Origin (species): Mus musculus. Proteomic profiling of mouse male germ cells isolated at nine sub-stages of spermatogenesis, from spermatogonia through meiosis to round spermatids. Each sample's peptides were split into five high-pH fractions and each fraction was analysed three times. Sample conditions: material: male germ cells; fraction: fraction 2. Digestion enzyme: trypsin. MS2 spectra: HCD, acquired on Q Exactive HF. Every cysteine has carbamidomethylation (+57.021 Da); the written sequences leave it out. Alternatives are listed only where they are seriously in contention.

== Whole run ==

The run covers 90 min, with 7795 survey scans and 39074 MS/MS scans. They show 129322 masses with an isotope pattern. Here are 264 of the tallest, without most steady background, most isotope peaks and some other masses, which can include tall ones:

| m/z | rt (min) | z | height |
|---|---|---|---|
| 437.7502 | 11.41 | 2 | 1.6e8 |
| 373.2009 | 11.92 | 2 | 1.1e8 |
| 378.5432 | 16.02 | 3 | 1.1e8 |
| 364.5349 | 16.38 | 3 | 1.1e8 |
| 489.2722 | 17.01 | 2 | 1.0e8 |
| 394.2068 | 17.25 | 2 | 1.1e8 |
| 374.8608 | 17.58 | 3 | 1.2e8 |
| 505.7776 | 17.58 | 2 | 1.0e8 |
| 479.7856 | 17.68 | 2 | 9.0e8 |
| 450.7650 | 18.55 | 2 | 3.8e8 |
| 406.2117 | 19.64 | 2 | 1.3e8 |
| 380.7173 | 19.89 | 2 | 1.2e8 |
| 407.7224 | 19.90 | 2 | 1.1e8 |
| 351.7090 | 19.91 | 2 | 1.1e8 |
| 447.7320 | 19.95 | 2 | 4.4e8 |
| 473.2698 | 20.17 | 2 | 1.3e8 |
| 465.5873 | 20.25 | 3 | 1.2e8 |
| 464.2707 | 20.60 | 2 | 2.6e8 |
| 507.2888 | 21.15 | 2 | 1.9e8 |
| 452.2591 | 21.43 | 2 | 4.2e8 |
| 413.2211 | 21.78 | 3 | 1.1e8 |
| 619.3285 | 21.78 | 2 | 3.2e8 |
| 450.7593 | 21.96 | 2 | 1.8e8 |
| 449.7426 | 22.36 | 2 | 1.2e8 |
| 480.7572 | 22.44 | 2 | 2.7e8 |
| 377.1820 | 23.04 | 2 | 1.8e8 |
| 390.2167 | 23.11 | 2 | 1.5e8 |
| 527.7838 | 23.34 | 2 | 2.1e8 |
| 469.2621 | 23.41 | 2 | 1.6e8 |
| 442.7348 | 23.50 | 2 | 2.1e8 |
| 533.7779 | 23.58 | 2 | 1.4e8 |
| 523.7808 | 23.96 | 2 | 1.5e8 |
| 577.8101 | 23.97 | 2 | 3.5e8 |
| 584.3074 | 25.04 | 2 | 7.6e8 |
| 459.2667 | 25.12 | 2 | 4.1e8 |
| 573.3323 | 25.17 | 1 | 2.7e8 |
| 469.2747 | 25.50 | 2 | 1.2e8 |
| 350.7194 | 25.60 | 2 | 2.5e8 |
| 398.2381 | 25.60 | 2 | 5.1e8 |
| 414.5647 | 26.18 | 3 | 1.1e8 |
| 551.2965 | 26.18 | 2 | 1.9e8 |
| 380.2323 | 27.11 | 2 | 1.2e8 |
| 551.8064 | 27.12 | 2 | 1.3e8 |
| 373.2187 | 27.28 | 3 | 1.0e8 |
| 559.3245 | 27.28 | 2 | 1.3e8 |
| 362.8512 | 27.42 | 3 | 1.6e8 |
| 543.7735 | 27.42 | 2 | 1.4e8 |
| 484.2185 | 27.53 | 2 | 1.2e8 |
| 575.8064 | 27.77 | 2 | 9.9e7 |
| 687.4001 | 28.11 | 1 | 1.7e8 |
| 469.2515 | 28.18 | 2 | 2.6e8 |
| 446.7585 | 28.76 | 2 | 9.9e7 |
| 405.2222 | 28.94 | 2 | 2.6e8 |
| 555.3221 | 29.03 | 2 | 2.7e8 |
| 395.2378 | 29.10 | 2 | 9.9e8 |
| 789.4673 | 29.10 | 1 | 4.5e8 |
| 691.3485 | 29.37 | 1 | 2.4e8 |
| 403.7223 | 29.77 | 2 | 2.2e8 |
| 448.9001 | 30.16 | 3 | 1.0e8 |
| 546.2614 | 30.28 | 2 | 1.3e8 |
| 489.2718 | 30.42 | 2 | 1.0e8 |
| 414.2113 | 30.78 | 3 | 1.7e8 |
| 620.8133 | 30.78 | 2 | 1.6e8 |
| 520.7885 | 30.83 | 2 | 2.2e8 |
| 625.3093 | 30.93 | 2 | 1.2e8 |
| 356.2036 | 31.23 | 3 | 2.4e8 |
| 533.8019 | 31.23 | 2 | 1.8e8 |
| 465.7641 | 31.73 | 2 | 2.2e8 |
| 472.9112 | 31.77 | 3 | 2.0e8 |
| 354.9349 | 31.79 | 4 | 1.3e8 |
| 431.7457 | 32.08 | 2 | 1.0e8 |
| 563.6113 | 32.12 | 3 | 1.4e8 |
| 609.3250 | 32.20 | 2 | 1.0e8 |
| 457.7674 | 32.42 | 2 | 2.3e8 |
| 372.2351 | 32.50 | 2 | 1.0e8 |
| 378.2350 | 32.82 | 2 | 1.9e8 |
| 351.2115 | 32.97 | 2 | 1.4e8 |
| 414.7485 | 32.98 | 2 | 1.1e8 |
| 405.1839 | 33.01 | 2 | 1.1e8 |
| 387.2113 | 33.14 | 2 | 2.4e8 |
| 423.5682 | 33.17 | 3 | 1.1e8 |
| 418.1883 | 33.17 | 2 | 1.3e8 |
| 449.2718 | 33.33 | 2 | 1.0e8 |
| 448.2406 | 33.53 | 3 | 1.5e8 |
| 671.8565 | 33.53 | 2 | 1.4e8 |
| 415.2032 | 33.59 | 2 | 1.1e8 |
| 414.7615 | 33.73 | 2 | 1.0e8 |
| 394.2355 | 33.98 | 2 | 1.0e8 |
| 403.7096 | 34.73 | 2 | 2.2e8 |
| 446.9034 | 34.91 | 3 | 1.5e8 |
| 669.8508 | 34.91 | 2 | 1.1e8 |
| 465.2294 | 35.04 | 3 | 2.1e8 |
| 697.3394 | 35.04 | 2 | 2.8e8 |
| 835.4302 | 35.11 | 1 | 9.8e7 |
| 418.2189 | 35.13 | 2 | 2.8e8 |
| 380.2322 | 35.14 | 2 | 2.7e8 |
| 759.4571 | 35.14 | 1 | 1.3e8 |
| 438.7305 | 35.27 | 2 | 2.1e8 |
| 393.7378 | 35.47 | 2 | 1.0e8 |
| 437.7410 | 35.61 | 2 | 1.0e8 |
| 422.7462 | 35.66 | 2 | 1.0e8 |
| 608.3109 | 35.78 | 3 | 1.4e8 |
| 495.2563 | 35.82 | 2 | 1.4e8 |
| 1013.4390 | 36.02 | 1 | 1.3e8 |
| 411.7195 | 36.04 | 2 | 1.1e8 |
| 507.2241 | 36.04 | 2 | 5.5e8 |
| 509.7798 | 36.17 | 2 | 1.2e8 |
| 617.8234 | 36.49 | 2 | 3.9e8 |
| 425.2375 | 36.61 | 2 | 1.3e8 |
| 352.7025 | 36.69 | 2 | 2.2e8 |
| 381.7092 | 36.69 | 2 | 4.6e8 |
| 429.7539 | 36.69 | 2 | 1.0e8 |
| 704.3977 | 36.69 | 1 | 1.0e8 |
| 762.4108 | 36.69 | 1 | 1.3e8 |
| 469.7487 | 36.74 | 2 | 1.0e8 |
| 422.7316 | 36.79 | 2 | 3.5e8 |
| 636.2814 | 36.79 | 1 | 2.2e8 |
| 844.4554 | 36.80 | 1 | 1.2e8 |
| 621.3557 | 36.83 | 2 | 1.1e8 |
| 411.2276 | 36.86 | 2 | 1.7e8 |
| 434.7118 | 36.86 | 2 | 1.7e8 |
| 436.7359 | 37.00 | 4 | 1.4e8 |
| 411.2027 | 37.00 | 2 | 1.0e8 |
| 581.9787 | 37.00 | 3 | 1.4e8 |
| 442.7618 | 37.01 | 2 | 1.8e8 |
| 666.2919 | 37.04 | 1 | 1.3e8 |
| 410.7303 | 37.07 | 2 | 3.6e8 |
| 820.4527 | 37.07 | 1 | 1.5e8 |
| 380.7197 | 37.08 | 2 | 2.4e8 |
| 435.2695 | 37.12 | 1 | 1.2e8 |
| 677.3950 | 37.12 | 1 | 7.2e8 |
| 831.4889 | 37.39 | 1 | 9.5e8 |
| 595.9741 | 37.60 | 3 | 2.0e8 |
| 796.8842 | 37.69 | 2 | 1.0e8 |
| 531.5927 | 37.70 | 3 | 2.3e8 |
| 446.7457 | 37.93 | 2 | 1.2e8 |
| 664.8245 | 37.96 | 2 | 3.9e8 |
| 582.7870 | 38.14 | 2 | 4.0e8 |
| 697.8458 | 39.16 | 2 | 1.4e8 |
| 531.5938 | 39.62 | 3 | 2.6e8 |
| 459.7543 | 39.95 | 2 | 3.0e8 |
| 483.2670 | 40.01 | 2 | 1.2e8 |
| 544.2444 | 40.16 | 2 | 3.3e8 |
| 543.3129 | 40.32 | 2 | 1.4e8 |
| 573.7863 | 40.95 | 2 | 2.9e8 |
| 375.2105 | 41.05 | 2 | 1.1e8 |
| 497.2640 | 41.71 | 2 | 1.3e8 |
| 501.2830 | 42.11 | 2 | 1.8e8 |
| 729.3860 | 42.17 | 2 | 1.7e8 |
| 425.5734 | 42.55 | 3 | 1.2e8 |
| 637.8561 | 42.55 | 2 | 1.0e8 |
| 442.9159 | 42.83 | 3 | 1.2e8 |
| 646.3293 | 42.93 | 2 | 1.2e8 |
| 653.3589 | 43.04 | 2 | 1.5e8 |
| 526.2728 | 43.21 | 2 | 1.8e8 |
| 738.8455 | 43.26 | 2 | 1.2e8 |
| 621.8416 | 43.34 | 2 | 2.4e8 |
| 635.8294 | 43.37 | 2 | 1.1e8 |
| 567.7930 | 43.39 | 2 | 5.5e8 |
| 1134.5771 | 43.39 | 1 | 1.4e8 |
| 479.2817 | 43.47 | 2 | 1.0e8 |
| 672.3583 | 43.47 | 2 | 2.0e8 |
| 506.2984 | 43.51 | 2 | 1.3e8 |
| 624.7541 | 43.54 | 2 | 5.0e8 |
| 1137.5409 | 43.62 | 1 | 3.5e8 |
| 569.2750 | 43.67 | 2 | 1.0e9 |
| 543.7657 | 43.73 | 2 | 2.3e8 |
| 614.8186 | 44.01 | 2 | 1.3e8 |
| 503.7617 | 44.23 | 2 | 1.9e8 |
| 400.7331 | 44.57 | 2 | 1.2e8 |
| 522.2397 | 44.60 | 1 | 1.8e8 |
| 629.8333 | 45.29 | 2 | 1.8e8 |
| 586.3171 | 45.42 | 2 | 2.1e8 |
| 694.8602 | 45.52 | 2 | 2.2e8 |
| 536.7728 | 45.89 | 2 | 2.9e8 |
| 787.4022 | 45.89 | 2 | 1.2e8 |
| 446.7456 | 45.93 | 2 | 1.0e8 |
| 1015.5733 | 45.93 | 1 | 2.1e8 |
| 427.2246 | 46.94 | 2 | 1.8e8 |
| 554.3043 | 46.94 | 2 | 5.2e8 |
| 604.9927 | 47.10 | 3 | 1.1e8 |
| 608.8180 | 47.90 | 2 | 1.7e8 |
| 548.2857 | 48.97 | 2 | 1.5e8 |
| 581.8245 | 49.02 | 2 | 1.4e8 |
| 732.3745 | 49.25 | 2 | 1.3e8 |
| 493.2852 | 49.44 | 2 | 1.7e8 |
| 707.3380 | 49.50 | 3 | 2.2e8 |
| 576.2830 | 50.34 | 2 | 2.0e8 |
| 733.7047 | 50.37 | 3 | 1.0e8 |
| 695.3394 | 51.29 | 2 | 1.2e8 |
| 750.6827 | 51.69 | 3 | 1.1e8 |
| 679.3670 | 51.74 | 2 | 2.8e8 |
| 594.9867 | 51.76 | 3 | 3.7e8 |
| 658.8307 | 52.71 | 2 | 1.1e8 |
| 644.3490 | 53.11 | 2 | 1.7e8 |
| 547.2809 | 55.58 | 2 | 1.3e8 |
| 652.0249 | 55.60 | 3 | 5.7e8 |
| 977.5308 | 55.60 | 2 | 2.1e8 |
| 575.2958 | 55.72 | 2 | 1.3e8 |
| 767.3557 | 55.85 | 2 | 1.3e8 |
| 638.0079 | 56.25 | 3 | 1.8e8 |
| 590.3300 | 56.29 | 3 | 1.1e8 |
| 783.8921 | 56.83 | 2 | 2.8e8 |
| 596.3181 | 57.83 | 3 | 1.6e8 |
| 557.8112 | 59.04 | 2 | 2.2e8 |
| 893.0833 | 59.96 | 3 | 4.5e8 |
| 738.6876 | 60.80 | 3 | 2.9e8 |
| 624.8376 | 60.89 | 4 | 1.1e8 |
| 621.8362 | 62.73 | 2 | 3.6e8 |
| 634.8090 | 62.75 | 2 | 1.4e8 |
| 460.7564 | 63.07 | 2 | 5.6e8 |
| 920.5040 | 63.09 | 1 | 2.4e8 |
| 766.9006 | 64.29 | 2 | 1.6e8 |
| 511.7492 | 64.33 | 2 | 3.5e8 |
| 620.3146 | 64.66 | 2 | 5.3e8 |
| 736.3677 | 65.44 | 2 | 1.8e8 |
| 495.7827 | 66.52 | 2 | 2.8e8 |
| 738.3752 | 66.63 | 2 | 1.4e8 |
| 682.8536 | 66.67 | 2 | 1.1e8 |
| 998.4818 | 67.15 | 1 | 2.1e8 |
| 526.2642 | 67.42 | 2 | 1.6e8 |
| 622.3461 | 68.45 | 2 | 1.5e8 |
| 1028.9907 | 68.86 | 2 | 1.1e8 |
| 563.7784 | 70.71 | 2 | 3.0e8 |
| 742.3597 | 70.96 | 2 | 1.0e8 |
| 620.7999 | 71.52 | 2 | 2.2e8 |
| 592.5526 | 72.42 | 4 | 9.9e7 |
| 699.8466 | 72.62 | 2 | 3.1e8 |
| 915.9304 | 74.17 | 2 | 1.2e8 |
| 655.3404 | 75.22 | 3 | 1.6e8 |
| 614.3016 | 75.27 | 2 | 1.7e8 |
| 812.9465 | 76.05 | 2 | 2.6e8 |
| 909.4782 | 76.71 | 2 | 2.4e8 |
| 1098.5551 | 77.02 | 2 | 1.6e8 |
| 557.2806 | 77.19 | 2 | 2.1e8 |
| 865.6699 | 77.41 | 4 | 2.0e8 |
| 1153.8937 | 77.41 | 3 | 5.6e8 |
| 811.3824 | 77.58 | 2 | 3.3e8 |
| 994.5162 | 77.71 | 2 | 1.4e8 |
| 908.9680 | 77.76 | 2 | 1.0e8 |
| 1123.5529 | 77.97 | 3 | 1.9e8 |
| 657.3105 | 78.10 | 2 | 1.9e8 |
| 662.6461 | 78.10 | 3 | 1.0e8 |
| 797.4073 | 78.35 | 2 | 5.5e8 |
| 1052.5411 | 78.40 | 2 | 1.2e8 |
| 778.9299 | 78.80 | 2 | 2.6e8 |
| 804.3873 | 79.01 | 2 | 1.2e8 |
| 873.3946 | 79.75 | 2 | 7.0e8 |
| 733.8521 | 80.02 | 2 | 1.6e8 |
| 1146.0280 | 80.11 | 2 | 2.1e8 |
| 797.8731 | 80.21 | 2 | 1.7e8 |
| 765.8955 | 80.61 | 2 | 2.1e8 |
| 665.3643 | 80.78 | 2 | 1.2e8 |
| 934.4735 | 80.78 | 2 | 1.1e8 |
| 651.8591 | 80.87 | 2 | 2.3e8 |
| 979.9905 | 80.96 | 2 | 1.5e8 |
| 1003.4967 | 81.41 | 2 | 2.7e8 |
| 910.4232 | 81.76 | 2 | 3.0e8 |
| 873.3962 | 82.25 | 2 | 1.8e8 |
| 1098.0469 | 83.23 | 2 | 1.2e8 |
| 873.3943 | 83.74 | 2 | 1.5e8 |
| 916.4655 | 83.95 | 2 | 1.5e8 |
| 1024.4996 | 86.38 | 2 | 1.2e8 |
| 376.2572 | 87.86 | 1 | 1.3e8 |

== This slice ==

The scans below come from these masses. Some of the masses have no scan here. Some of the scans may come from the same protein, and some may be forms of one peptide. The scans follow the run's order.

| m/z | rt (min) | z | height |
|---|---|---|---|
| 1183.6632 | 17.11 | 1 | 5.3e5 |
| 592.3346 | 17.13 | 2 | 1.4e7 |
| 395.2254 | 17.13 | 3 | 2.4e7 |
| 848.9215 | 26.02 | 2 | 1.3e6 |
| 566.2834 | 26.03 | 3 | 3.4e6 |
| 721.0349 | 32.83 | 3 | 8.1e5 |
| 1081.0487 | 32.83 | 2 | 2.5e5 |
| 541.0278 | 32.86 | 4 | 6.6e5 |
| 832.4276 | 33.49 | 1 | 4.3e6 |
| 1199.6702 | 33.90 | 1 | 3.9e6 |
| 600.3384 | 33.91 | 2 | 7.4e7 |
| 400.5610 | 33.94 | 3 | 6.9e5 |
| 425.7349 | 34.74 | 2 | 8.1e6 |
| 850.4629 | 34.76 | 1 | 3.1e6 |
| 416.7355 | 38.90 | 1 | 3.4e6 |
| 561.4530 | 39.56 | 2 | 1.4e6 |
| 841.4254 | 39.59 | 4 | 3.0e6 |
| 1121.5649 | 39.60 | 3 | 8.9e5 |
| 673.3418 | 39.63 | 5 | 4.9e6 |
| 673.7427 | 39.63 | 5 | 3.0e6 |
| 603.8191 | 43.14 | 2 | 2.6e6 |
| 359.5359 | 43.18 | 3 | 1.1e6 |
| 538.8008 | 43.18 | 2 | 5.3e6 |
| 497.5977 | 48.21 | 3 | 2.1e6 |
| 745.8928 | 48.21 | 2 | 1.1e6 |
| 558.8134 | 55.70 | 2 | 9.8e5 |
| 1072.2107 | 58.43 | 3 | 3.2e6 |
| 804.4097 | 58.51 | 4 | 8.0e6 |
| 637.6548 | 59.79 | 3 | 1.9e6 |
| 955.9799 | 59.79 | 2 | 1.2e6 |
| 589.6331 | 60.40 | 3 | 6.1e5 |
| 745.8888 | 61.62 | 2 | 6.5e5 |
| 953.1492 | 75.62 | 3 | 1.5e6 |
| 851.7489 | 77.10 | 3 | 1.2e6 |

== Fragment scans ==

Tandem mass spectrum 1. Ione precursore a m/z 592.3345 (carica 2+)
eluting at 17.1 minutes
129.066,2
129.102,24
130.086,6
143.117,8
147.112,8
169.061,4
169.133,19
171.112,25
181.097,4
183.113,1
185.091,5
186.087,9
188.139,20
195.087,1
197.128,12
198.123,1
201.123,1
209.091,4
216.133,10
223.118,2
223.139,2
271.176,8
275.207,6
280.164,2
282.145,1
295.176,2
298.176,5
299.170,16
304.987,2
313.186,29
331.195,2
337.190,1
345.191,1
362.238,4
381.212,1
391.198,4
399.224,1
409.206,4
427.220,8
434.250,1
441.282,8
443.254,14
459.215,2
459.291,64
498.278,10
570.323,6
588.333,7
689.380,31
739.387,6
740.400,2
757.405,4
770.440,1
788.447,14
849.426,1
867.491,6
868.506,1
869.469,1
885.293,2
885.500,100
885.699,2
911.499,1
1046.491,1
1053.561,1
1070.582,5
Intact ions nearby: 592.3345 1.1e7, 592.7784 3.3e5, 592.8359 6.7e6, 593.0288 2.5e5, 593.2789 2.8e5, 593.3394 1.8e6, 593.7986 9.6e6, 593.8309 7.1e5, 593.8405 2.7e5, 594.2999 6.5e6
Candidates, best first:
#1 LGQPVTEPSKK - 99%
From: Zinc finger CW-type PWWP domain protein 1 (Zcwpw1, Q6IR42)
Fragment assignments:
- y1-H2O, 129.102
- y1-NH3, 130.086
- a2, 143.117
- y1, 147.112
- int(PV-CO), 169.133
- b2, 171.112
- int(VT-H2O), 183.113
- int(PS), 185.091
- int(GQ), 186.087
- int(SK-CO), 188.139
- int(PV), 197.128
- int(SK-H2O), 198.123
- int(VT), 201.123
- int(SK), 216.133
- a3, 271.176
- y2, 275.207
- int(PVT-H2O), 280.164
- b3-NH3, 282.145
- int(PSK-H2O), 295.176
- int(PVT), 298.176
- b3, 299.170
- int(PSK), 313.186
- y6(2+), 345.191
- y3, 362.238
- int(PVTE), 427.220
- y8-H2O(2+), 434.250
- y4-H2O, 441.282
- y8(2+), 443.254
- y4, 459.291
- y9-H2O(2+), 498.278
- y5-H2O, 570.323
- y5, 588.333
- y6, 689.380
- y7-H2O, 770.440
- y7, 788.447
- y8-H2O, 867.491
- y8, 885.500
- y10-NH3, 1053.561
- y10, 1070.582

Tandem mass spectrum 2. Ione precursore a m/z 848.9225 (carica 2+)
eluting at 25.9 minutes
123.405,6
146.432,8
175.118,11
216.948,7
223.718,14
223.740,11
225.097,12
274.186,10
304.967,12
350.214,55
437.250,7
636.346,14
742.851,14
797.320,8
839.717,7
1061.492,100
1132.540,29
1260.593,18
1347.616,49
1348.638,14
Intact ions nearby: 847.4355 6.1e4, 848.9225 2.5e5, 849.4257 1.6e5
Candidates, best first:
#1 VLHSQAPQSSMQEVR - 99%
From: AarF domain-containing protein kinase 1 (Adck1, Q9D0L4)
Fragment assignments:
- y1, 175.118
- int(HS), 225.097
- y2, 274.186
- b3, 350.214
- b4, 437.250
- b6, 636.346
- y13(2+), 742.851
- y9, 1061.492
- y10, 1132.540
- y11, 1260.593
- y12, 1347.616

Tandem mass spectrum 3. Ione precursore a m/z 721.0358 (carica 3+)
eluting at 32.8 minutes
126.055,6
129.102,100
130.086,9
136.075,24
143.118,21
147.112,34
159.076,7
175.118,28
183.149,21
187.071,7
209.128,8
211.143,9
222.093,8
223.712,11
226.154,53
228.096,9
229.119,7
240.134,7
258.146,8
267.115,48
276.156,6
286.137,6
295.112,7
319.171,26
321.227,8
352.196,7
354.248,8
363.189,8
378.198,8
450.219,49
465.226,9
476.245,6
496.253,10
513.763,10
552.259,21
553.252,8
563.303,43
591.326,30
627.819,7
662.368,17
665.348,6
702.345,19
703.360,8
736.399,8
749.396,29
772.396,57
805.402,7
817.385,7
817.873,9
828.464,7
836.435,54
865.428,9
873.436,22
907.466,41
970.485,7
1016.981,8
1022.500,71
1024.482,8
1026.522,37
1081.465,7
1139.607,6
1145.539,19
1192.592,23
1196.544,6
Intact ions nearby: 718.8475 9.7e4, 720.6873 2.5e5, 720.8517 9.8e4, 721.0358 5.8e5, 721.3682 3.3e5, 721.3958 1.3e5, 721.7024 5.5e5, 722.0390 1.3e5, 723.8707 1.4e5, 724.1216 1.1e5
Candidates, best first:
#1 KPKPSENTSGIDASSVISSEK - 99%
From: Zinc finger protein 280D (Znf280d, Q68FE8)
Fragment assignments:
- y1-H2O, 129.102
- y1-NH3, 130.086
- y1, 147.112
- int(AS), 159.076
- int(DA), 187.071
- b2-NH3, 209.128
- b2, 226.154
- int(ID), 229.119
- y2-H2O, 258.146
- y2, 276.156
- int(GID), 286.137
- b3, 354.248
- y3, 363.189
- y4, 450.219
- b9-H2O(2+), 476.245
- b10(2+), 513.763
- y5, 563.303
- b12(2+), 627.819
- y6, 662.368
- y7, 749.396
- y8, 836.435
- b8-NH3, 865.428
- y9, 907.466
- y10, 1022.500
- b10, 1026.522
- b11, 1139.607
- y12, 1192.592

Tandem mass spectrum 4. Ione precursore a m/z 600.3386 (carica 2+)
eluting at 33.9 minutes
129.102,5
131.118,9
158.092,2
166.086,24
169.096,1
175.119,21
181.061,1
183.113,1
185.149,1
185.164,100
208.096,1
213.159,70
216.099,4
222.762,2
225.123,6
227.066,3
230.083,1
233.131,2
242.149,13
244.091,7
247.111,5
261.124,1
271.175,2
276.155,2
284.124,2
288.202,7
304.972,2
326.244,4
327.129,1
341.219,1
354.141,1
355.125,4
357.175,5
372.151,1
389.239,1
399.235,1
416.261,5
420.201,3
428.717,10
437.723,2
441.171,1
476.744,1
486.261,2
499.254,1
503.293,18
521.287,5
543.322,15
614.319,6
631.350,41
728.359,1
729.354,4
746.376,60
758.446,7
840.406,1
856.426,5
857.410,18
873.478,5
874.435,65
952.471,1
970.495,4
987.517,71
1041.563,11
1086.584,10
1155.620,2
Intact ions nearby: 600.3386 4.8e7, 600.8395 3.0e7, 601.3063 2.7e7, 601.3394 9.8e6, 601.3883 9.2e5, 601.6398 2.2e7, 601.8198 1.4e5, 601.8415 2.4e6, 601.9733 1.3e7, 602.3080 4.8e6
Candidates, best first:
#1 IVIQDQSQIR - 99%
From: Zinc finger CW-type PWWP domain protein 1 (Zcwpw1, Q6IR42)
Fragment assignments:
- y1-NH3, 158.092
- y1, 175.119
- a2, 185.164
- b2, 213.159
- int(QS), 216.099
- int(IQ), 242.149
- int(QD), 244.091
- y2-NH3, 271.175
- y2, 288.202
- b3, 326.244
- int(VIQ), 341.219
- int(IQD), 357.175
- int(QDQ), 372.151
- y3-NH3, 399.235
- y3, 416.261
- y7-H2O(2+), 428.717
- y7(2+), 437.723
- y4-NH3, 486.261
- y4, 503.293
- y5-NH3, 614.319
- y5, 631.350
- y6-H2O, 728.359
- y6-NH3, 729.354
- y6, 746.376
- y7-H2O, 856.426
- y7-NH3, 857.410
- y7, 874.435
- y8-NH3, 970.495
- y8, 987.517
- y9, 1086.584
Probable second peptide in the scan: VM(ox)LGETNPADSKPGTIR (3+), giving b2 247.111, y5 543.322, y7 758.446, y8 873.478, y10 1041.563

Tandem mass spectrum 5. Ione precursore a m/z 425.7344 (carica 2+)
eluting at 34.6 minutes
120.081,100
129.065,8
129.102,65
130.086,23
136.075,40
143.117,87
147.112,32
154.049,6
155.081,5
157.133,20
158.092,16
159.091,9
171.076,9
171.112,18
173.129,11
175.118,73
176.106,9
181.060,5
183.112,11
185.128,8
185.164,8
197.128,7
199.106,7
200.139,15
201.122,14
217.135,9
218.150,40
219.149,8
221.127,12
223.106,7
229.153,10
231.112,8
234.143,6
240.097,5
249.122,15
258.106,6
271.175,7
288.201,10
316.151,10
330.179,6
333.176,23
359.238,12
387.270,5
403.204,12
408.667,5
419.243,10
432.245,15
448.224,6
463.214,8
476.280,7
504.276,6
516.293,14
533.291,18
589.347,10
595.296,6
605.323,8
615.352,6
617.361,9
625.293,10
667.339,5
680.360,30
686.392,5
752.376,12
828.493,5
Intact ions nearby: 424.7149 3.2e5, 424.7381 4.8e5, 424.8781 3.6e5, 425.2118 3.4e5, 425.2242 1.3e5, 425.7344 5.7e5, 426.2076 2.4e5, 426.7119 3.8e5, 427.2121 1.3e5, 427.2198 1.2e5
Candidates, best first:
#1 AVFTVDAK - 99%
From: PAS domain-containing serine/threonine-protein kinase (Pask, Q8CEE6)
Fragment assignments:
- F immonium, 120.081
- y1-H2O, 129.102
- y1-NH3, 130.086
- a2, 143.117
- y1, 147.112
- b2, 171.112
- y2-H2O, 200.139
- y2-NH3, 201.122
- y2, 218.150
- int(FT-CO), 221.127
- int(FT-H2O), 231.112
- int(FT), 249.122
- y3-NH3, 316.151
- y3, 333.176
- y4, 432.245
- int(FTVD), 463.214
- y5, 533.291
- y6, 680.360

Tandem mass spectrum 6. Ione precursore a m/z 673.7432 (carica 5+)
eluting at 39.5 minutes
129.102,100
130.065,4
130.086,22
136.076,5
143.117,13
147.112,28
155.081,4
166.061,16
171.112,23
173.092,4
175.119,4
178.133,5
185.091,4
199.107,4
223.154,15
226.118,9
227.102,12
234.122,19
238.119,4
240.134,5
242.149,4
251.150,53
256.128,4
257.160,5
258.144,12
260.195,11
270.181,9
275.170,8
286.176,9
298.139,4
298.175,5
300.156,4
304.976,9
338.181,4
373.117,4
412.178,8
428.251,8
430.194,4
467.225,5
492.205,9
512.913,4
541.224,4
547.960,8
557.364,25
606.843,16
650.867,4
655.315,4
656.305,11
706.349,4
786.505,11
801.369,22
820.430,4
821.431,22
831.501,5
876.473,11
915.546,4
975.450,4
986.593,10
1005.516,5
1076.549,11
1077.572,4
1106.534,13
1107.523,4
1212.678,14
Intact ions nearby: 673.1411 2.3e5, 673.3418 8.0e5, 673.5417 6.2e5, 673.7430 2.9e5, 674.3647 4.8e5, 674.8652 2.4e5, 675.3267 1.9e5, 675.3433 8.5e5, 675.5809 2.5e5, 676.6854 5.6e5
Candidates, best first:
#1 LHSEKPQPSSWKEDAPGTSSPEAETKPSLLK isolated at M+3 - 90%
From: Zinc finger CW-type PWWP domain protein 1 (Zcwpw1, Q6IR42)
Fragment assignments:
- y1-H2O, 129.102
- y1-NH3, 130.086
- y1, 147.112
- a2, 223.154
- int(APG), 226.118
- int(PGT-H2O), 238.119
- b2, 251.150
- int(PGT), 256.128
- y2, 260.195
- y5-H2O(2+), 270.181
- int(PEA), 298.139
- int(PSL), 298.175
- b3, 338.181
- int(PGTSS), 430.194
- b4, 467.225
- y16(3+), 547.960
- y5, 557.364
- y11(2+), 606.843
- y7, 786.505
- b7, 820.430
- y16(2+), 821.431
- y8, 915.546
- y9, 986.593
- y11, 1212.678

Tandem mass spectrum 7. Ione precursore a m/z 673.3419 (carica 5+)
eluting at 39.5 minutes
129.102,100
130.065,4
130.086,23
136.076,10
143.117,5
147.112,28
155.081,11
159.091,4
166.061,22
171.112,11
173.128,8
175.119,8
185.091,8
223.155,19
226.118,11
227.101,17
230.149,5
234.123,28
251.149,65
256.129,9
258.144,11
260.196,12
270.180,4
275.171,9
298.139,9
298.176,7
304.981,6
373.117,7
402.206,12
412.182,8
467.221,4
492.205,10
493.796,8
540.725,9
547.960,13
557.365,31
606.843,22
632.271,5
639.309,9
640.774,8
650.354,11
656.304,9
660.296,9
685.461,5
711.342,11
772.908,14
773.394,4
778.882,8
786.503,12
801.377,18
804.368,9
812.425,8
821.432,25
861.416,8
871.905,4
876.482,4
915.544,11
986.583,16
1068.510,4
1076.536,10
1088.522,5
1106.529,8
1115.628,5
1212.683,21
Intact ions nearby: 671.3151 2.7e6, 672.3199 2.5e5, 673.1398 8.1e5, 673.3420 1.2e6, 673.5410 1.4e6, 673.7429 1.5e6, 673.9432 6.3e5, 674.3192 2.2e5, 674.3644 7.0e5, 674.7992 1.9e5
Candidates, best first:
#1 LHSEKPQPSSWKEDAPGTSSPEAETKPSLLK isolated at M+1 - 99%
From: Zinc finger CW-type PWWP domain protein 1 (Zcwpw1, Q6IR42)
Fragment assignments:
- y1-H2O, 129.102
- y1-NH3, 130.086
- y1, 147.112
- int(PG), 155.081
- W immonium, 159.091
- int(PS), 185.091
- a2, 223.155
- int(PQ), 226.118
- int(PE), 227.101
- int(TK), 230.149
- b2, 251.149
- int(PGT), 256.129
- int(EK), 258.144
- y2, 260.196
- y5-H2O(2+), 270.180
- int(PEA), 298.139
- int(PSL), 298.176
- b7-NH3(2+), 402.206
- b4, 467.221
- y9(2+), 493.796
- y16(3+), 547.960
- y5, 557.365
- y11(2+), 606.843
- b11(2+), 639.309
- y12(2+), 650.354
- y6, 685.461
- y15(2+), 772.908
- y7, 786.503
- y16-H2O(2+), 812.425
- y16(2+), 821.432
- y8, 915.544
- y9, 986.583
- y10, 1115.628
- y11, 1212.683

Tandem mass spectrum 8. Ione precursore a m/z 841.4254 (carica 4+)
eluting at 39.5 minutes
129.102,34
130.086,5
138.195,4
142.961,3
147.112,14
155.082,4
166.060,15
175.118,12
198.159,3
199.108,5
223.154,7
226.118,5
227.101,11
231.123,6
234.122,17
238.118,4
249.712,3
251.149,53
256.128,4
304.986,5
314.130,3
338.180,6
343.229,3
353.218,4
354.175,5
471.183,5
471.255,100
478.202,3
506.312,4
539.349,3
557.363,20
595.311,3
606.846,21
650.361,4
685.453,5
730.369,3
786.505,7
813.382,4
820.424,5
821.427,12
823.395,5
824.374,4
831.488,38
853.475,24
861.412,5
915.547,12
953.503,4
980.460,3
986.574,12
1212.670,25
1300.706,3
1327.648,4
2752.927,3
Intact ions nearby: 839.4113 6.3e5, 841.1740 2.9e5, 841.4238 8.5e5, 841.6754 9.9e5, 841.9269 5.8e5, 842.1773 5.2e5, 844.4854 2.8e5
Candidates, best first:
#1 LHSEKPQPSSWKEDAPGTSSPEAETKPSLLK isolated at M+1 - 90%
From: Zinc finger CW-type PWWP domain protein 1 (Zcwpw1, Q6IR42)
Fragment assignments:
- y1-H2O, 129.102
- y1-NH3, 130.086
- y1, 147.112
- b5(3+), 199.108
- a2, 223.154
- int(APG), 226.118
- int(PGT-H2O), 238.118
- b2, 251.149
- int(PGT), 256.128
- int(SPE), 314.130
- b3, 338.180
- y6(2+), 343.229
- y5-H2O, 539.349
- y5, 557.363
- b5, 595.311
- y11(2+), 606.846
- y12(2+), 650.361
- y6, 685.453
- y7, 786.505
- b7, 820.424
- y16(2+), 821.427
- y8, 915.547
- y9, 986.574
- y11, 1212.670

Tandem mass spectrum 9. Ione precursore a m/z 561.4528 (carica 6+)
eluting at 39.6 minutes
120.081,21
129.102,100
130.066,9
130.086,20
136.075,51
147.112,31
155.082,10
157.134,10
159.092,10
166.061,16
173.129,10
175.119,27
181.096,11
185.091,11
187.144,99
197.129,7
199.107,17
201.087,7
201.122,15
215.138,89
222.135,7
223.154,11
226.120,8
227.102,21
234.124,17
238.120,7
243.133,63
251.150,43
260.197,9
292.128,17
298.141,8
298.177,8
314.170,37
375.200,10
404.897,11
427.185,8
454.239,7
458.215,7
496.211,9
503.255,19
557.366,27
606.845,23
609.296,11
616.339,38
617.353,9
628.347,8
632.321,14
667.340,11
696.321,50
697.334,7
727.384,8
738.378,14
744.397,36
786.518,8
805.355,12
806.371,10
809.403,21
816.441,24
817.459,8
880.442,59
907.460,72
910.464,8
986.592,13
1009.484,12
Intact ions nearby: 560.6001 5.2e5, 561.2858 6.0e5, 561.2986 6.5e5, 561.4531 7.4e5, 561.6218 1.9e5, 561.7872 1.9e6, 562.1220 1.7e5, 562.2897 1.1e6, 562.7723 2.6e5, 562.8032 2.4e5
Candidates, best first:
#1 LHSEKPQPSSWKEDAPGTSSPEAETKPSLLK isolated at M+2 - 90%
From: Zinc finger CW-type PWWP domain protein 1 (Zcwpw1, Q6IR42)
Fragment assignments:
- y1-H2O, 129.102
- y1-NH3, 130.086
- y1, 147.112
- W immonium, 159.092
- y3(2+), 187.144
- a2, 223.154
- int(APG), 226.120
- b2, 251.150
- y2, 260.197
- int(PEA), 298.141
- int(PSL), 298.177
- y11(3+), 404.897
- int(PEAE), 427.185
- y5, 557.366
- y11(2+), 606.845
- y14(2+), 744.397
- y9, 986.592

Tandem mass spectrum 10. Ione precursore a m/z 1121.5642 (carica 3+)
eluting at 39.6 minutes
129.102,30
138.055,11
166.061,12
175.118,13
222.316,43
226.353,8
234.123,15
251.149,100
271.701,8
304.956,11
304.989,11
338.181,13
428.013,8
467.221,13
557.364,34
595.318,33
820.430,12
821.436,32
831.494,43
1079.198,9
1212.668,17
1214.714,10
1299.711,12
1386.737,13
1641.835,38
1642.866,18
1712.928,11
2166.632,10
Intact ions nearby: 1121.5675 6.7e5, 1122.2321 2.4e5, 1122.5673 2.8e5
Candidates, best first:
#1 LHSEKPQPSSWKEDAPGTSSPEAETKPSLLK isolated at M+1 - 90%
From: Zinc finger CW-type PWWP domain protein 1 (Zcwpw1, Q6IR42)
Fragment assignments:
- y1-H2O, 129.102
- b2, 251.149
- b3, 338.181
- b4, 467.221
- y5, 557.364
- b5, 595.318
- b7, 820.430
- y16(2+), 821.436
- y11, 1212.668
- y12, 1299.711
- y13, 1386.737

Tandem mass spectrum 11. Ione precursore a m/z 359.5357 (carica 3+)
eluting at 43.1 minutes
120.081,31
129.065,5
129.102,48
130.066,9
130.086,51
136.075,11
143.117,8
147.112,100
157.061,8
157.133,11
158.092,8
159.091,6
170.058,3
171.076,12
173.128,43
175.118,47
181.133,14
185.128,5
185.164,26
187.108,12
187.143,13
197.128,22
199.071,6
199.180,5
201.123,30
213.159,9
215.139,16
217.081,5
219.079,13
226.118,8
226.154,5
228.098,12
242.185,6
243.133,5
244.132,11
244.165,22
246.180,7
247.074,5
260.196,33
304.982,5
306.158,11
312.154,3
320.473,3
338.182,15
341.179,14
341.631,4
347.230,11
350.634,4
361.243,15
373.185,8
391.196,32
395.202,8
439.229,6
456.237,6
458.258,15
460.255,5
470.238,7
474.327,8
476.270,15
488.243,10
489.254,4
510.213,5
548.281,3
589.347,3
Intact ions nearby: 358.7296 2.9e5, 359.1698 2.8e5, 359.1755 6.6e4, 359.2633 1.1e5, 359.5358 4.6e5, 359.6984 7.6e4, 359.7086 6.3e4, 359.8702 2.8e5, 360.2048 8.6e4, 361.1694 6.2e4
Candidates, best first:
#1 KDFPLESIK - 99%
From: Pinin (Pnn, O35691)
Fragment assignments:
- F immonium, 120.081
- y1-H2O, 129.102
- y1-NH3, 130.086
- y1, 147.112
- b2-H2O, 226.118
- y2-H2O, 242.185
- b2, 244.132
- y2, 260.196
- y3, 347.230
- b3-H2O, 373.185
- b3, 391.196
- y4-H2O, 458.258
- a4, 460.255
- b4-H2O, 470.238
- y4, 476.270
- b4, 488.243
- y5, 589.347

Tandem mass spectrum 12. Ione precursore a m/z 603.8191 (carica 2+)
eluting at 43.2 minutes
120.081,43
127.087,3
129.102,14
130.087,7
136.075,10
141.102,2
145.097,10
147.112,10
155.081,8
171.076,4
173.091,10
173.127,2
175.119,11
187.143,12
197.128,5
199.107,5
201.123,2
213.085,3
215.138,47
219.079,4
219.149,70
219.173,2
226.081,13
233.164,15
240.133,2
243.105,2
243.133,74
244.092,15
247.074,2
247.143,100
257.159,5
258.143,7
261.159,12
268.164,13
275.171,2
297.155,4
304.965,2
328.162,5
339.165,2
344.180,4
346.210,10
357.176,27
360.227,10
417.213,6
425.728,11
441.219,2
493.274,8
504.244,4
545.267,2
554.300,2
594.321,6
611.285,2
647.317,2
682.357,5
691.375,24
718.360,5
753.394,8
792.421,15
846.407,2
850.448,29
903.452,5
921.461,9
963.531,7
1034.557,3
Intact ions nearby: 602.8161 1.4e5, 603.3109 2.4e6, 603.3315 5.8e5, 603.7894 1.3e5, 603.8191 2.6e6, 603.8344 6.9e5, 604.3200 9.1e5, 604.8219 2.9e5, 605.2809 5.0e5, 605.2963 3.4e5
Candidates, best first:
#1 ATLETPTFAQK - 99%
From: GTPase-activating Rap/Ran-GAP domain-like protein 3 (Garnl3, Q3V0G7)
Fragment assignments:
- F immonium, 120.081
- y1-H2O, 129.102
- y1-NH3, 130.087
- a2, 145.097
- y1, 147.112
- b2-H2O, 155.081
- b2, 173.091
- y2-H2O, 257.159
- y2-NH3, 258.143
- b3-H2O, 268.164
- y2, 275.171
- int(TLE), 344.180
- y3, 346.210
- int(PTFA), 417.213
- y4, 493.274
- int(PTFAQ), 545.267
- y5, 594.321
- y6, 691.375
- y7, 792.421
- y8-H2O, 903.452
- y8, 921.461
- y9, 1034.557

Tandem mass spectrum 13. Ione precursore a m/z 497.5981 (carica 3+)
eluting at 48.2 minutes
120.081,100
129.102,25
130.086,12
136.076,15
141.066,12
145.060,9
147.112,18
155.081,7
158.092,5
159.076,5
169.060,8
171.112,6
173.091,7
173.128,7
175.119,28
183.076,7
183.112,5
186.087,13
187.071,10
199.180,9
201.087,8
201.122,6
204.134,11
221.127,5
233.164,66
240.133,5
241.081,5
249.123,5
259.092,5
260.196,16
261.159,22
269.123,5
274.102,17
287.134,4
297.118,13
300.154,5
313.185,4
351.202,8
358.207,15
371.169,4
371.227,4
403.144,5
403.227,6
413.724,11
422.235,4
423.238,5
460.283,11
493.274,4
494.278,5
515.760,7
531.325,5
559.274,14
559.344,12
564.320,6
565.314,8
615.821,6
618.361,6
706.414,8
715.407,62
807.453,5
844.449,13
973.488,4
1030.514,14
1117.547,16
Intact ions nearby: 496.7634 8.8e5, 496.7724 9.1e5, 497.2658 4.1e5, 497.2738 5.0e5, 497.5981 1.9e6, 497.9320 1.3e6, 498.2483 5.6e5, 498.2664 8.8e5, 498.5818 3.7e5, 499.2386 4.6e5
Candidates, best first:
#1 LFLSGEEPSKLDR - 99%
From: Ankyrin repeat and LEM domain-containing protein 2 (Ankle2, Q6P1H6)
Fragment assignments:
- F immonium, 120.081
- int(SG), 145.060
- y1-NH3, 158.092
- int(GE-CO), 159.076
- int(GE-H2O), 169.060
- int(LS-CO), 173.128
- y1, 175.119
- int(LS-H2O), 183.112
- int(GE), 187.071
- int(LS), 201.122
- a2, 233.164
- int(EE-H2O), 241.081
- int(EE), 259.092
- b2, 261.159
- int(SGE), 274.102
- int(PSK), 313.185
- y6(2+), 358.207
- int(SGEE), 403.144
- y3, 403.227
- y7-H2O(2+), 413.724
- y9(2+), 515.760
- y4, 531.325
- y10(2+), 559.274
- y11(2+), 615.821
- y5, 618.361
- y6, 715.407
- y7, 844.449
- y8, 973.488
- y9, 1030.514
- y10, 1117.547

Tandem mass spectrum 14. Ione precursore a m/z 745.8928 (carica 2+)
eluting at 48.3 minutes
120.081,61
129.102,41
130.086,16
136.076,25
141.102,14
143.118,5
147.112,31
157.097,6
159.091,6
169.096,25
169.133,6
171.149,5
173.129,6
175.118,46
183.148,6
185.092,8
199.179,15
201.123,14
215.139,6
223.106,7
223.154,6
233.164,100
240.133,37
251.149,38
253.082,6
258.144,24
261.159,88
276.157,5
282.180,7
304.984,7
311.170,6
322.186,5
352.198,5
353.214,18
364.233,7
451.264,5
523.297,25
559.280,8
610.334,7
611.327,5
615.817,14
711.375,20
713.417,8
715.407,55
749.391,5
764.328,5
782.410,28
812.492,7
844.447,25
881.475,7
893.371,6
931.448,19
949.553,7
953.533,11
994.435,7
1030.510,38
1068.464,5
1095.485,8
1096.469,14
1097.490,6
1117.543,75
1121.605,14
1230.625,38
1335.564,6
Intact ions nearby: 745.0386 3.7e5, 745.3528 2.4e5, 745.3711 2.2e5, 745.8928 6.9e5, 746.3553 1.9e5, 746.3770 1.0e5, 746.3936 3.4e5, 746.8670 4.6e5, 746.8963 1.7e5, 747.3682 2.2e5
Same neutral mass as scan 13, at another charge and at about the same time. The peaks in common include scan 13's b2, y1, y6, y7, y9, y10, y10(2+) and y11(2+).
Candidates, best first:
#1 LFLSGEEPSKLDR - 99%
From: Ankyrin repeat and LEM domain-containing protein 2 (Ankle2, Q6P1H6)
Fragment assignments:
- F immonium, 120.081
- int(PS-CO), 157.097
- int(LS-CO), 173.129
- y1, 175.118
- int(PS), 185.092
- int(LS), 201.123
- a2, 233.164
- int(LSG-H2O), 240.133
- int(LSG), 258.144
- b2, 261.159
- y10(2+), 559.280
- y11(2+), 615.817
- y6, 715.407
- y7, 844.447
- y9, 1030.510
- y10, 1117.543
- y11, 1230.625

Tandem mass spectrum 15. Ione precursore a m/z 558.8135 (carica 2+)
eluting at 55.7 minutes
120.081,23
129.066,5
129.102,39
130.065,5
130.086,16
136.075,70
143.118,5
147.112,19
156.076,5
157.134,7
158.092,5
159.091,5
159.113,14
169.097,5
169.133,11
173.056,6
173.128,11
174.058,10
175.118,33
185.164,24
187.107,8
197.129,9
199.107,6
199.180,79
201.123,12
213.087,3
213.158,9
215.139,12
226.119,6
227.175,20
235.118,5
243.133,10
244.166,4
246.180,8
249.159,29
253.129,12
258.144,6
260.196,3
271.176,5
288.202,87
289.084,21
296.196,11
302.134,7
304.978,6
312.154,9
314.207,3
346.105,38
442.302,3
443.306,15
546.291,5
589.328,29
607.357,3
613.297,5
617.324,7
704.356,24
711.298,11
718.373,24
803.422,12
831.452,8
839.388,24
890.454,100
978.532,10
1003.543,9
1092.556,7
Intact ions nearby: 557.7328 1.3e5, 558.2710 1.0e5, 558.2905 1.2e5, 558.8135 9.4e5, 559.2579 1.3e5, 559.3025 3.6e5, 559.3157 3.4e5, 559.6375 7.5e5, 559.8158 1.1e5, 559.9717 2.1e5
Candidates, best first:
#1 IISVN(deam)SVDLR - 99%
From: Disks large homolog 1 (Dlg1, Q811D0)
Fragment assignments:
- y1-NH3, 158.092
- y1, 175.118
- a2, 199.180
- b2, 227.175
- y2-NH3, 271.176
- y2, 288.202
- b3-H2O, 296.196
- int(SVN(deam)), 302.134
- b3, 314.207
- y5, 589.328
- y6, 704.356
- y7, 803.422
- y8, 890.454
- y9, 1003.543

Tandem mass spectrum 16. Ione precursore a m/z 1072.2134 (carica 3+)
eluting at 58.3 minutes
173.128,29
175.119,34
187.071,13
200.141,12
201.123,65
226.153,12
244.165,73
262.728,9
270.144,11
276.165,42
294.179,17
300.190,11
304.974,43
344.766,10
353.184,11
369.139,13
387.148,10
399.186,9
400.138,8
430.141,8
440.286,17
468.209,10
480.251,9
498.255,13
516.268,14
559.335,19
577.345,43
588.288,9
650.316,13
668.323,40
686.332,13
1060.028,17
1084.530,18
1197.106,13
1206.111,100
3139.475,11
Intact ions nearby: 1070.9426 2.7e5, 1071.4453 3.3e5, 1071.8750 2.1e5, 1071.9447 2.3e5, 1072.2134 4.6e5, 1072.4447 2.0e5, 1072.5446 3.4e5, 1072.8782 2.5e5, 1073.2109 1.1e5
Candidates, best first:
#1 SLVSESTVPPVPTLGGKEEQGNSDLDHPVPK isolated at M+1 - 60%
From: Zinc finger CW-type PWWP domain protein 1 (Zcwpw1, Q6IR42), if the peptide is right
Fragment assignments:
- a2, 173.128
- b2, 201.123
- y2-H2O, 226.153
- y2, 244.165
- int(VPP), 294.179
- b3, 300.190
- int(EEQ-H2O), 369.139
- int(EEQ), 387.148
- y4, 440.286
- b5-H2O, 498.255
- b5, 516.268
- y5, 577.345
- b7-H2O, 686.332
- y23-H2O(2+), 1197.106
- y23(2+), 1206.111

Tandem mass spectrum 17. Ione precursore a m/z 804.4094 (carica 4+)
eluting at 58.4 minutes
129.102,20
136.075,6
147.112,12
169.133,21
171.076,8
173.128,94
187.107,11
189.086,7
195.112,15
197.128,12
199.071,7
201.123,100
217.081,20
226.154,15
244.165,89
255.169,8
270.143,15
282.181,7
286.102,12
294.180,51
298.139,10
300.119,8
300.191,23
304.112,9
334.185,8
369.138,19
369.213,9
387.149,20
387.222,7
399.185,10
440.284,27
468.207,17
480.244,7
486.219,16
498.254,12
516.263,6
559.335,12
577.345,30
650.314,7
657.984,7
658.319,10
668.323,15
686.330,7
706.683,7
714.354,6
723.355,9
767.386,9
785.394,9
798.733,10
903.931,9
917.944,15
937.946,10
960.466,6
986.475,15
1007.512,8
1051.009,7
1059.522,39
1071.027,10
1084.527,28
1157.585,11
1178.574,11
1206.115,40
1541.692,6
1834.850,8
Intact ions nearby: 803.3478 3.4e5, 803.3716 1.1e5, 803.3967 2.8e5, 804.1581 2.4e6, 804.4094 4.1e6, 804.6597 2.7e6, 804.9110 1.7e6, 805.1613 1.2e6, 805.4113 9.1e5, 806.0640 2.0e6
Candidates, best first:
#1 SLVSESTVPPVPTLGGKEEQGNSDLDHPVPK isolated at M+1 - 99%
From: Zinc finger CW-type PWWP domain protein 1 (Zcwpw1, Q6IR42)
Fragment assignments:
- y1-H2O, 129.102
- y1, 147.112
- int(VP-CO), 169.133
- int(ST-H2O), 171.076
- a2, 173.128
- int(VS), 187.107
- int(ST), 189.086
- int(PP), 195.112
- int(VP), 197.128
- int(SE-H2O), 199.071
- b2, 201.123
- int(SE), 217.081
- y2-H2O, 226.154
- y2, 244.165
- b3-H2O, 282.181
- int(SES-H2O), 286.102
- int(VPP), 294.180
- b3, 300.191
- int(SES), 304.112
- int(HPV), 334.185
- int(EEQ-H2O), 369.138
- b4-H2O, 369.213
- int(EEQ), 387.149
- b4, 387.222
- y4, 440.284
- b5-H2O, 498.254
- b5, 516.263
- y5, 577.345
- b7-H2O, 686.330
- y20(3+), 706.683
- b8-H2O, 785.394
- y17(2+), 903.931
- y18(2+), 960.466
- y9, 1007.512
- y20-NH3(2+), 1051.009
- y20(2+), 1059.522
- y22(2+), 1157.585
- y11, 1178.574
- y23(2+), 1206.115

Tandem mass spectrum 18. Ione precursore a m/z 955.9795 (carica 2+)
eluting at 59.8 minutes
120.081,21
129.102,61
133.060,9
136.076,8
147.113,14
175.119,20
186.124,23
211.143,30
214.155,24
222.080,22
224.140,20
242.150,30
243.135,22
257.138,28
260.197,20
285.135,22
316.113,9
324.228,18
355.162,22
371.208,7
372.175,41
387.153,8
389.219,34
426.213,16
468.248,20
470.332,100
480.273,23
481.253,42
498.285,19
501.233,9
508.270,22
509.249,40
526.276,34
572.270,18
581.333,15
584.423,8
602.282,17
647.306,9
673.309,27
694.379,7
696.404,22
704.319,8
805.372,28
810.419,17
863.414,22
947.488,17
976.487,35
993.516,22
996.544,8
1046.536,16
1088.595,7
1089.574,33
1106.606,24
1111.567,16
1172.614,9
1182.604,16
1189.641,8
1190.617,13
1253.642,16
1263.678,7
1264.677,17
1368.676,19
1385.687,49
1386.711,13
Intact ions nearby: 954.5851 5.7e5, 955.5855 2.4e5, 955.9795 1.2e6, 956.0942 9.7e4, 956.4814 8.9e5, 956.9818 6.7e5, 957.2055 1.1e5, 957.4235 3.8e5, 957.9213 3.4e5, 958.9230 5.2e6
Candidates, best first:
#1 QLFHPEQLITGKEDAAN - 99%
From: Tubulin alpha-3 chain (Tuba3a, P05214) (or a close relative)
Fragment assignments:
- F immonium, 120.081
- y1, 133.060
- int(GK), 186.124
- a2, 214.155
- b2-H2O, 224.140
- b2, 242.150
- int(FH-CO), 257.138
- int(FH), 285.135
- int(EDA), 316.113
- int(PEQ), 355.162
- b3-H2O, 371.208
- int(EDAA), 387.153
- b3, 389.219
- int(PEQL), 468.248
- a4, 498.285
- b4-H2O, 508.270
- b4-NH3, 509.249
- b4, 526.276
- int(PEQLI), 581.333
- y6, 647.306
- y7, 704.319
- y8, 805.372
- b14-NH3(2+), 810.419
- b7-NH3, 863.414
- precursor-NH3(2+), 947.488
- b8-NH3, 976.487
- b8, 993.516
- b9-H2O, 1088.595
- b9-NH3, 1089.574
- b9, 1106.606
- b10-H2O, 1189.641
- b10-NH3, 1190.617
- b11, 1264.677
- y13-NH3, 1368.676
- y13, 1385.687

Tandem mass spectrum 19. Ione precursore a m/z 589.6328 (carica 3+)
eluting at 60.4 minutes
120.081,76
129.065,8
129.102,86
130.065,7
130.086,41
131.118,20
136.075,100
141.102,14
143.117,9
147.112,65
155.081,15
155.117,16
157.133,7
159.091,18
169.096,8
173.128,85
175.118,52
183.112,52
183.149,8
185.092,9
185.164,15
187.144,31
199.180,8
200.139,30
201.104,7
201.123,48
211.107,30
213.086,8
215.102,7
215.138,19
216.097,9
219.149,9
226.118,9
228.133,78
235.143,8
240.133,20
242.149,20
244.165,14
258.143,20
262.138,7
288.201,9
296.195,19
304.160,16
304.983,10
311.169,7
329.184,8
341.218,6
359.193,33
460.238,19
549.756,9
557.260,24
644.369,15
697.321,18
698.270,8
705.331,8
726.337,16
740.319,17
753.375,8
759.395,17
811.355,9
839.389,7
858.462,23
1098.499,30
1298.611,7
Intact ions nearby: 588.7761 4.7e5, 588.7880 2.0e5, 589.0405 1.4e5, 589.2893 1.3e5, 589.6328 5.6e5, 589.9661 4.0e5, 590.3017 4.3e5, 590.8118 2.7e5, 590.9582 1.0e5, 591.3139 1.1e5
Candidates, best first:
#1 LNLQSLGDSLHETPDK - 99%
From: Ankyrin repeat and LEM domain-containing protein 2 (Ankle2, Q6P1H6)
Fragment assignments:
- y1-H2O, 129.102
- y1-NH3, 130.086
- y1, 147.112
- a2, 200.139
- b2-NH3, 211.107
- b2, 228.133
- int(SLG-H2O), 240.133
- int(SLG), 258.143
- y2, 262.138
- b3, 341.218
- y3, 359.193
- y4, 460.238
- y10(2+), 549.756
- y13-NH3(2+), 705.331
- y6, 726.337
- b14(2+), 753.375
- y10, 1098.499
- y12, 1298.611

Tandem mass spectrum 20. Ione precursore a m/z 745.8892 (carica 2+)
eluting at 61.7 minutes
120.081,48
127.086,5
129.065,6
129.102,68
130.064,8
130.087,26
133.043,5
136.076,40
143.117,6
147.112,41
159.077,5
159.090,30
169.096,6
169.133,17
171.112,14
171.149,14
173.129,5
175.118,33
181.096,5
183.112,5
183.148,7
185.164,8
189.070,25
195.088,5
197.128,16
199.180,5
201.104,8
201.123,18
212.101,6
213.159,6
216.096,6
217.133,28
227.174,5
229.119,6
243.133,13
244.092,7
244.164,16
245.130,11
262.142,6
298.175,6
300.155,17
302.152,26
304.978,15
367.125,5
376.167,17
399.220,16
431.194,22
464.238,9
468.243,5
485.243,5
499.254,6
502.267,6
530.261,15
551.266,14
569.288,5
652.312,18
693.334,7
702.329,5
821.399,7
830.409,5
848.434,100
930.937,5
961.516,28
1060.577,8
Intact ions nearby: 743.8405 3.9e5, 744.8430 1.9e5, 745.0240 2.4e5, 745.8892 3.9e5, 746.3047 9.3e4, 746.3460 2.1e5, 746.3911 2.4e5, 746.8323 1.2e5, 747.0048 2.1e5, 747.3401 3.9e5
Candidates, best first:
#1 MGLEVIPVTSTTN(deam)K - 99%
From: Pre-mRNA 3'-end-processing factor FIP1 (Fip1l1, Q9D824)
Fragment assignments:
- y1-H2O, 129.102
- y1-NH3, 130.087
- y1, 147.112
- b2, 189.070
- y2, 262.142
- int(PVT), 298.175
- int(GLE), 300.155
- b3, 302.152
- int(GLEV), 399.220
- b4, 431.194
- y4, 464.238
- a5, 502.267
- b5, 530.261
- y5, 551.266
- y6, 652.312
- y8, 848.434
- y9, 961.516
- y10, 1060.577

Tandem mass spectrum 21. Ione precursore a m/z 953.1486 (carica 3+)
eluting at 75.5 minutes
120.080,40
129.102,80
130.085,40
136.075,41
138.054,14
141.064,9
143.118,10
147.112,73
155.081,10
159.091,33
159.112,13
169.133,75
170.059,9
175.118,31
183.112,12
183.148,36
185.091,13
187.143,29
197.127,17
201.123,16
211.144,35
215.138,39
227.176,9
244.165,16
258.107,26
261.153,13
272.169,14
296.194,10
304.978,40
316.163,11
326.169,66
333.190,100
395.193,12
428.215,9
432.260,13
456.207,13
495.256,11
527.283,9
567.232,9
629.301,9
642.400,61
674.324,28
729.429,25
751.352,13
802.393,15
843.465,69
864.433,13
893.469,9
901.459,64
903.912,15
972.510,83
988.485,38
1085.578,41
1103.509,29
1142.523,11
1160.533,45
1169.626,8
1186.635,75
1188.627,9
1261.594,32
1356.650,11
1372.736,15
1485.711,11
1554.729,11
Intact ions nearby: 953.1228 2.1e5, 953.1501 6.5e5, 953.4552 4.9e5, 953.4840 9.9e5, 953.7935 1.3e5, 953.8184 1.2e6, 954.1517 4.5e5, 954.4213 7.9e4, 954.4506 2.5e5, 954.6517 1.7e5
Candidates, best first:
#1 KTDLSEQVSN(deam)GPVESVTLENSPLVWK - 98%
From: Striatin-4 (Strn4, P58404)
Fragment assignments:
- y1-H2O, 129.102
- y1-NH3, 130.085
- y1, 147.112
- int(GP), 155.081
- W immonium, 159.091
- int(PV-CO), 169.133
- int(LS-H2O), 183.112
- int(PL-CO), 183.148
- int(SP), 185.091
- int(TL-CO), 187.143
- int(PV), 197.127
- int(LS), 201.123
- int(PL), 211.144
- int(TL), 215.138
- int(EQ), 258.107
- y2-NH3, 316.163
- int(PVE), 326.169
- y2, 333.190
- y3, 432.260
- b5-H2O, 527.283
- b12(2+), 629.301
- y5, 642.400
- b6, 674.324
- y6, 729.429
- b7, 802.393
- y7, 843.465
- b8, 901.459
- y8, 972.510
- b9, 988.485
- y9, 1085.578
- b10, 1103.509
- b11-H2O, 1142.523
- b11, 1160.533
- y10-NH3, 1169.626
- y10, 1186.635
- b13, 1356.650
- y12, 1372.736
- b14, 1485.711
- b15-H2O, 1554.729

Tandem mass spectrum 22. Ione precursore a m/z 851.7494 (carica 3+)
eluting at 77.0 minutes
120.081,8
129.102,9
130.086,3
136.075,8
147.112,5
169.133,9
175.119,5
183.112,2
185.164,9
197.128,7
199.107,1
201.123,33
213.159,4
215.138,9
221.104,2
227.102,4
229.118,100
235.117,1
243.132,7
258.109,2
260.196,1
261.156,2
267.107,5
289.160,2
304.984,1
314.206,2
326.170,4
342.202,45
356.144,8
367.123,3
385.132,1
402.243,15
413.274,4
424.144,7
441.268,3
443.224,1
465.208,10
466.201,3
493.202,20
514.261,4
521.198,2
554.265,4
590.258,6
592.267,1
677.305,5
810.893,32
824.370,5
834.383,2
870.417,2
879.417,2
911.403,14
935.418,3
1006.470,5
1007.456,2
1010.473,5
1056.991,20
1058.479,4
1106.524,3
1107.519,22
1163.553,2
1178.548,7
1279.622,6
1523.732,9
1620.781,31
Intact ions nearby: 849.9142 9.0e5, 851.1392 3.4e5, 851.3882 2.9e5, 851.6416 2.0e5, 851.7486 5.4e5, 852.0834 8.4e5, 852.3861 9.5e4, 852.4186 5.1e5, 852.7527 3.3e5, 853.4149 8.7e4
Candidates, best first:
#1 VELVPEEHPPFTAPVSFCDLGGR - 99%
From: PAS domain-containing serine/threonine-protein kinase (Pask, Q8CEE6)
Fragment assignments:
- F immonium, 120.081
- int(VP-CO), 169.133
- y1, 175.119
- int(LV-CO), 185.164
- int(VP), 197.128
- int(PE-CO), 199.107
- a2, 201.123
- int(LV), 213.159
- int(EL-CO), 215.138
- int(PE), 227.102
- b2, 229.118
- int(HP), 235.117
- int(EL), 243.132
- int(EH), 267.107
- y3, 289.160
- a3, 314.206
- int(VPE), 326.170
- b3, 342.202
- int(PEE), 356.144
- y4, 402.243
- a4, 413.274
- b4, 441.268
- int(PEEH), 493.202
- int(PPFTA), 514.261
- y10(2+), 554.265
- int(PEEHP), 590.258
- y6, 677.305
- y15(2+), 810.893
- y7, 824.370
- y16-H2O(2+), 870.417
- y16(2+), 879.417
- y8, 911.403
- y17-NH3(2+), 935.418
- y9, 1010.473
- y19(2+), 1056.991
- y20(2+), 1106.524
- y10, 1107.519
- y11, 1178.548
- y12, 1279.622
- y14, 1523.732
- y15, 1620.781

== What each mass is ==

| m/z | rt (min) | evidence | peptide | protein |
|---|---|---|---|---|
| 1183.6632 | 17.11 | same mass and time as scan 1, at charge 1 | LGQPVTEPSKK | Zcwpw1 |
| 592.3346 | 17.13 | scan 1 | LGQPVTEPSKK | Zcwpw1 |
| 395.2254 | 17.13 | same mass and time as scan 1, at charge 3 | LGQPVTEPSKK | Zcwpw1 |
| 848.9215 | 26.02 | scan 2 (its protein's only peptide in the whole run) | VLHSQAPQSSMQEVR | Adck1 (rests on one peptide) |
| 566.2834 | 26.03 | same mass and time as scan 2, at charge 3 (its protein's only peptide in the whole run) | VLHSQAPQSSMQEVR | Adck1 (rests on one peptide) |
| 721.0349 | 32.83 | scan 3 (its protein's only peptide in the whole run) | KPKPSENTSGIDASSVISSEK | Znf280d (rests on one peptide) |
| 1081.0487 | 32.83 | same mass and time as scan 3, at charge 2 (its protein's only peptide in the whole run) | KPKPSENTSGIDASSVISSEK | Znf280d (rests on one peptide) |
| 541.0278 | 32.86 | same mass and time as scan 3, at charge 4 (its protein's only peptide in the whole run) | KPKPSENTSGIDASSVISSEK | Znf280d (rests on one peptide) |
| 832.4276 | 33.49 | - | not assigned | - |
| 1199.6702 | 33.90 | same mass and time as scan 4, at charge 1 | IVIQDQSQIR | Zcwpw1 |
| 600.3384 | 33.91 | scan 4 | IVIQDQSQIR | Zcwpw1 |
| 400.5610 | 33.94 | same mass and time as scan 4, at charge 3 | IVIQDQSQIR | Zcwpw1 |
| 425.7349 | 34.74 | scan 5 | AVFTVDAK | Pask |
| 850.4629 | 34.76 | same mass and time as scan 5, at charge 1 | AVFTVDAK | Pask |
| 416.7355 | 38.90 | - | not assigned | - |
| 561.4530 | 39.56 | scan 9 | LHSEKPQPSSWKEDAPGTSSPEAETKPSLLK isolated at M+2 | Zcwpw1 |
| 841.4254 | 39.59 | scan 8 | LHSEKPQPSSWKEDAPGTSSPEAETKPSLLK isolated at M+1 | Zcwpw1 |
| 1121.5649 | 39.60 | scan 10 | LHSEKPQPSSWKEDAPGTSSPEAETKPSLLK isolated at M+1 | Zcwpw1 |
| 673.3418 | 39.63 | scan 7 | LHSEKPQPSSWKEDAPGTSSPEAETKPSLLK isolated at M+1 | Zcwpw1 |
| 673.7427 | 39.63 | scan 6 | LHSEKPQPSSWKEDAPGTSSPEAETKPSLLK isolated at M+3 | Zcwpw1 |
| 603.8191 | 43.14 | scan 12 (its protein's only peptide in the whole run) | ATLETPTFAQK | Garnl3 (rests on one peptide) |
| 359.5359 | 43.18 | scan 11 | KDFPLESIK | Pnn |
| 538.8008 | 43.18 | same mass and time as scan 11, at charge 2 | KDFPLESIK | Pnn |
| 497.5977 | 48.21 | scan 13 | LFLSGEEPSKLDR | Ankle2 |
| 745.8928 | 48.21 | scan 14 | LFLSGEEPSKLDR | Ankle2 |
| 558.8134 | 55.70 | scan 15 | IISVN(deam)SVDLR | Dlg1 |
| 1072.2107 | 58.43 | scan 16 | SLVSESTVPPVPTLGGKEEQGNSDLDHPVPK isolated at M+1 (uncertain) | Zcwpw1, if the peptide is right |
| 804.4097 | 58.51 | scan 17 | SLVSESTVPPVPTLGGKEEQGNSDLDHPVPK isolated at M+1 | Zcwpw1 |
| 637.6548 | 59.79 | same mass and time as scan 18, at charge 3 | QLFHPEQLITGKEDAAN | Tuba3a (or a close relative) |
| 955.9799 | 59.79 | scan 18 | QLFHPEQLITGKEDAAN | Tuba3a (or a close relative) |
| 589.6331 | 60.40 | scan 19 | LNLQSLGDSLHETPDK | Ankle2 |
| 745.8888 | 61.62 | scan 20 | MGLEVIPVTSTTN(deam)K | Fip1l1 |
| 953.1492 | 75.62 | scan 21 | KTDLSEQVSN(deam)GPVESVTLENSPLVWK | Strn4 |
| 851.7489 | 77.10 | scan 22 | VELVPEEHPPFTAPVSFCDLGGR | Pask |

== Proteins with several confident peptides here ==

- Scans 1, 4, 6, 7, 8, 9, 10 and 17: 4 peptides of Zinc finger CW-type PWWP domain protein 1 (Zcwpw1, Q6IR42). These scans cover residues 26-56, 176-186, 222-231 and 499-529 of its 630 residues. Scan 16 may belong here too.
- Scans 5 and 22: 2 peptides of PAS domain-containing serine/threonine-protein kinase (Pask, Q8CEE6). These scans cover residues 131-138 and 743-765 of its 1383 residues.
- Scans 13, 14 and 19: 2 peptides of Ankyrin repeat and LEM domain-containing protein 2 (Ankle2, Q6P1H6). These scans cover residues 751-766 and 844-856 of its 964 residues.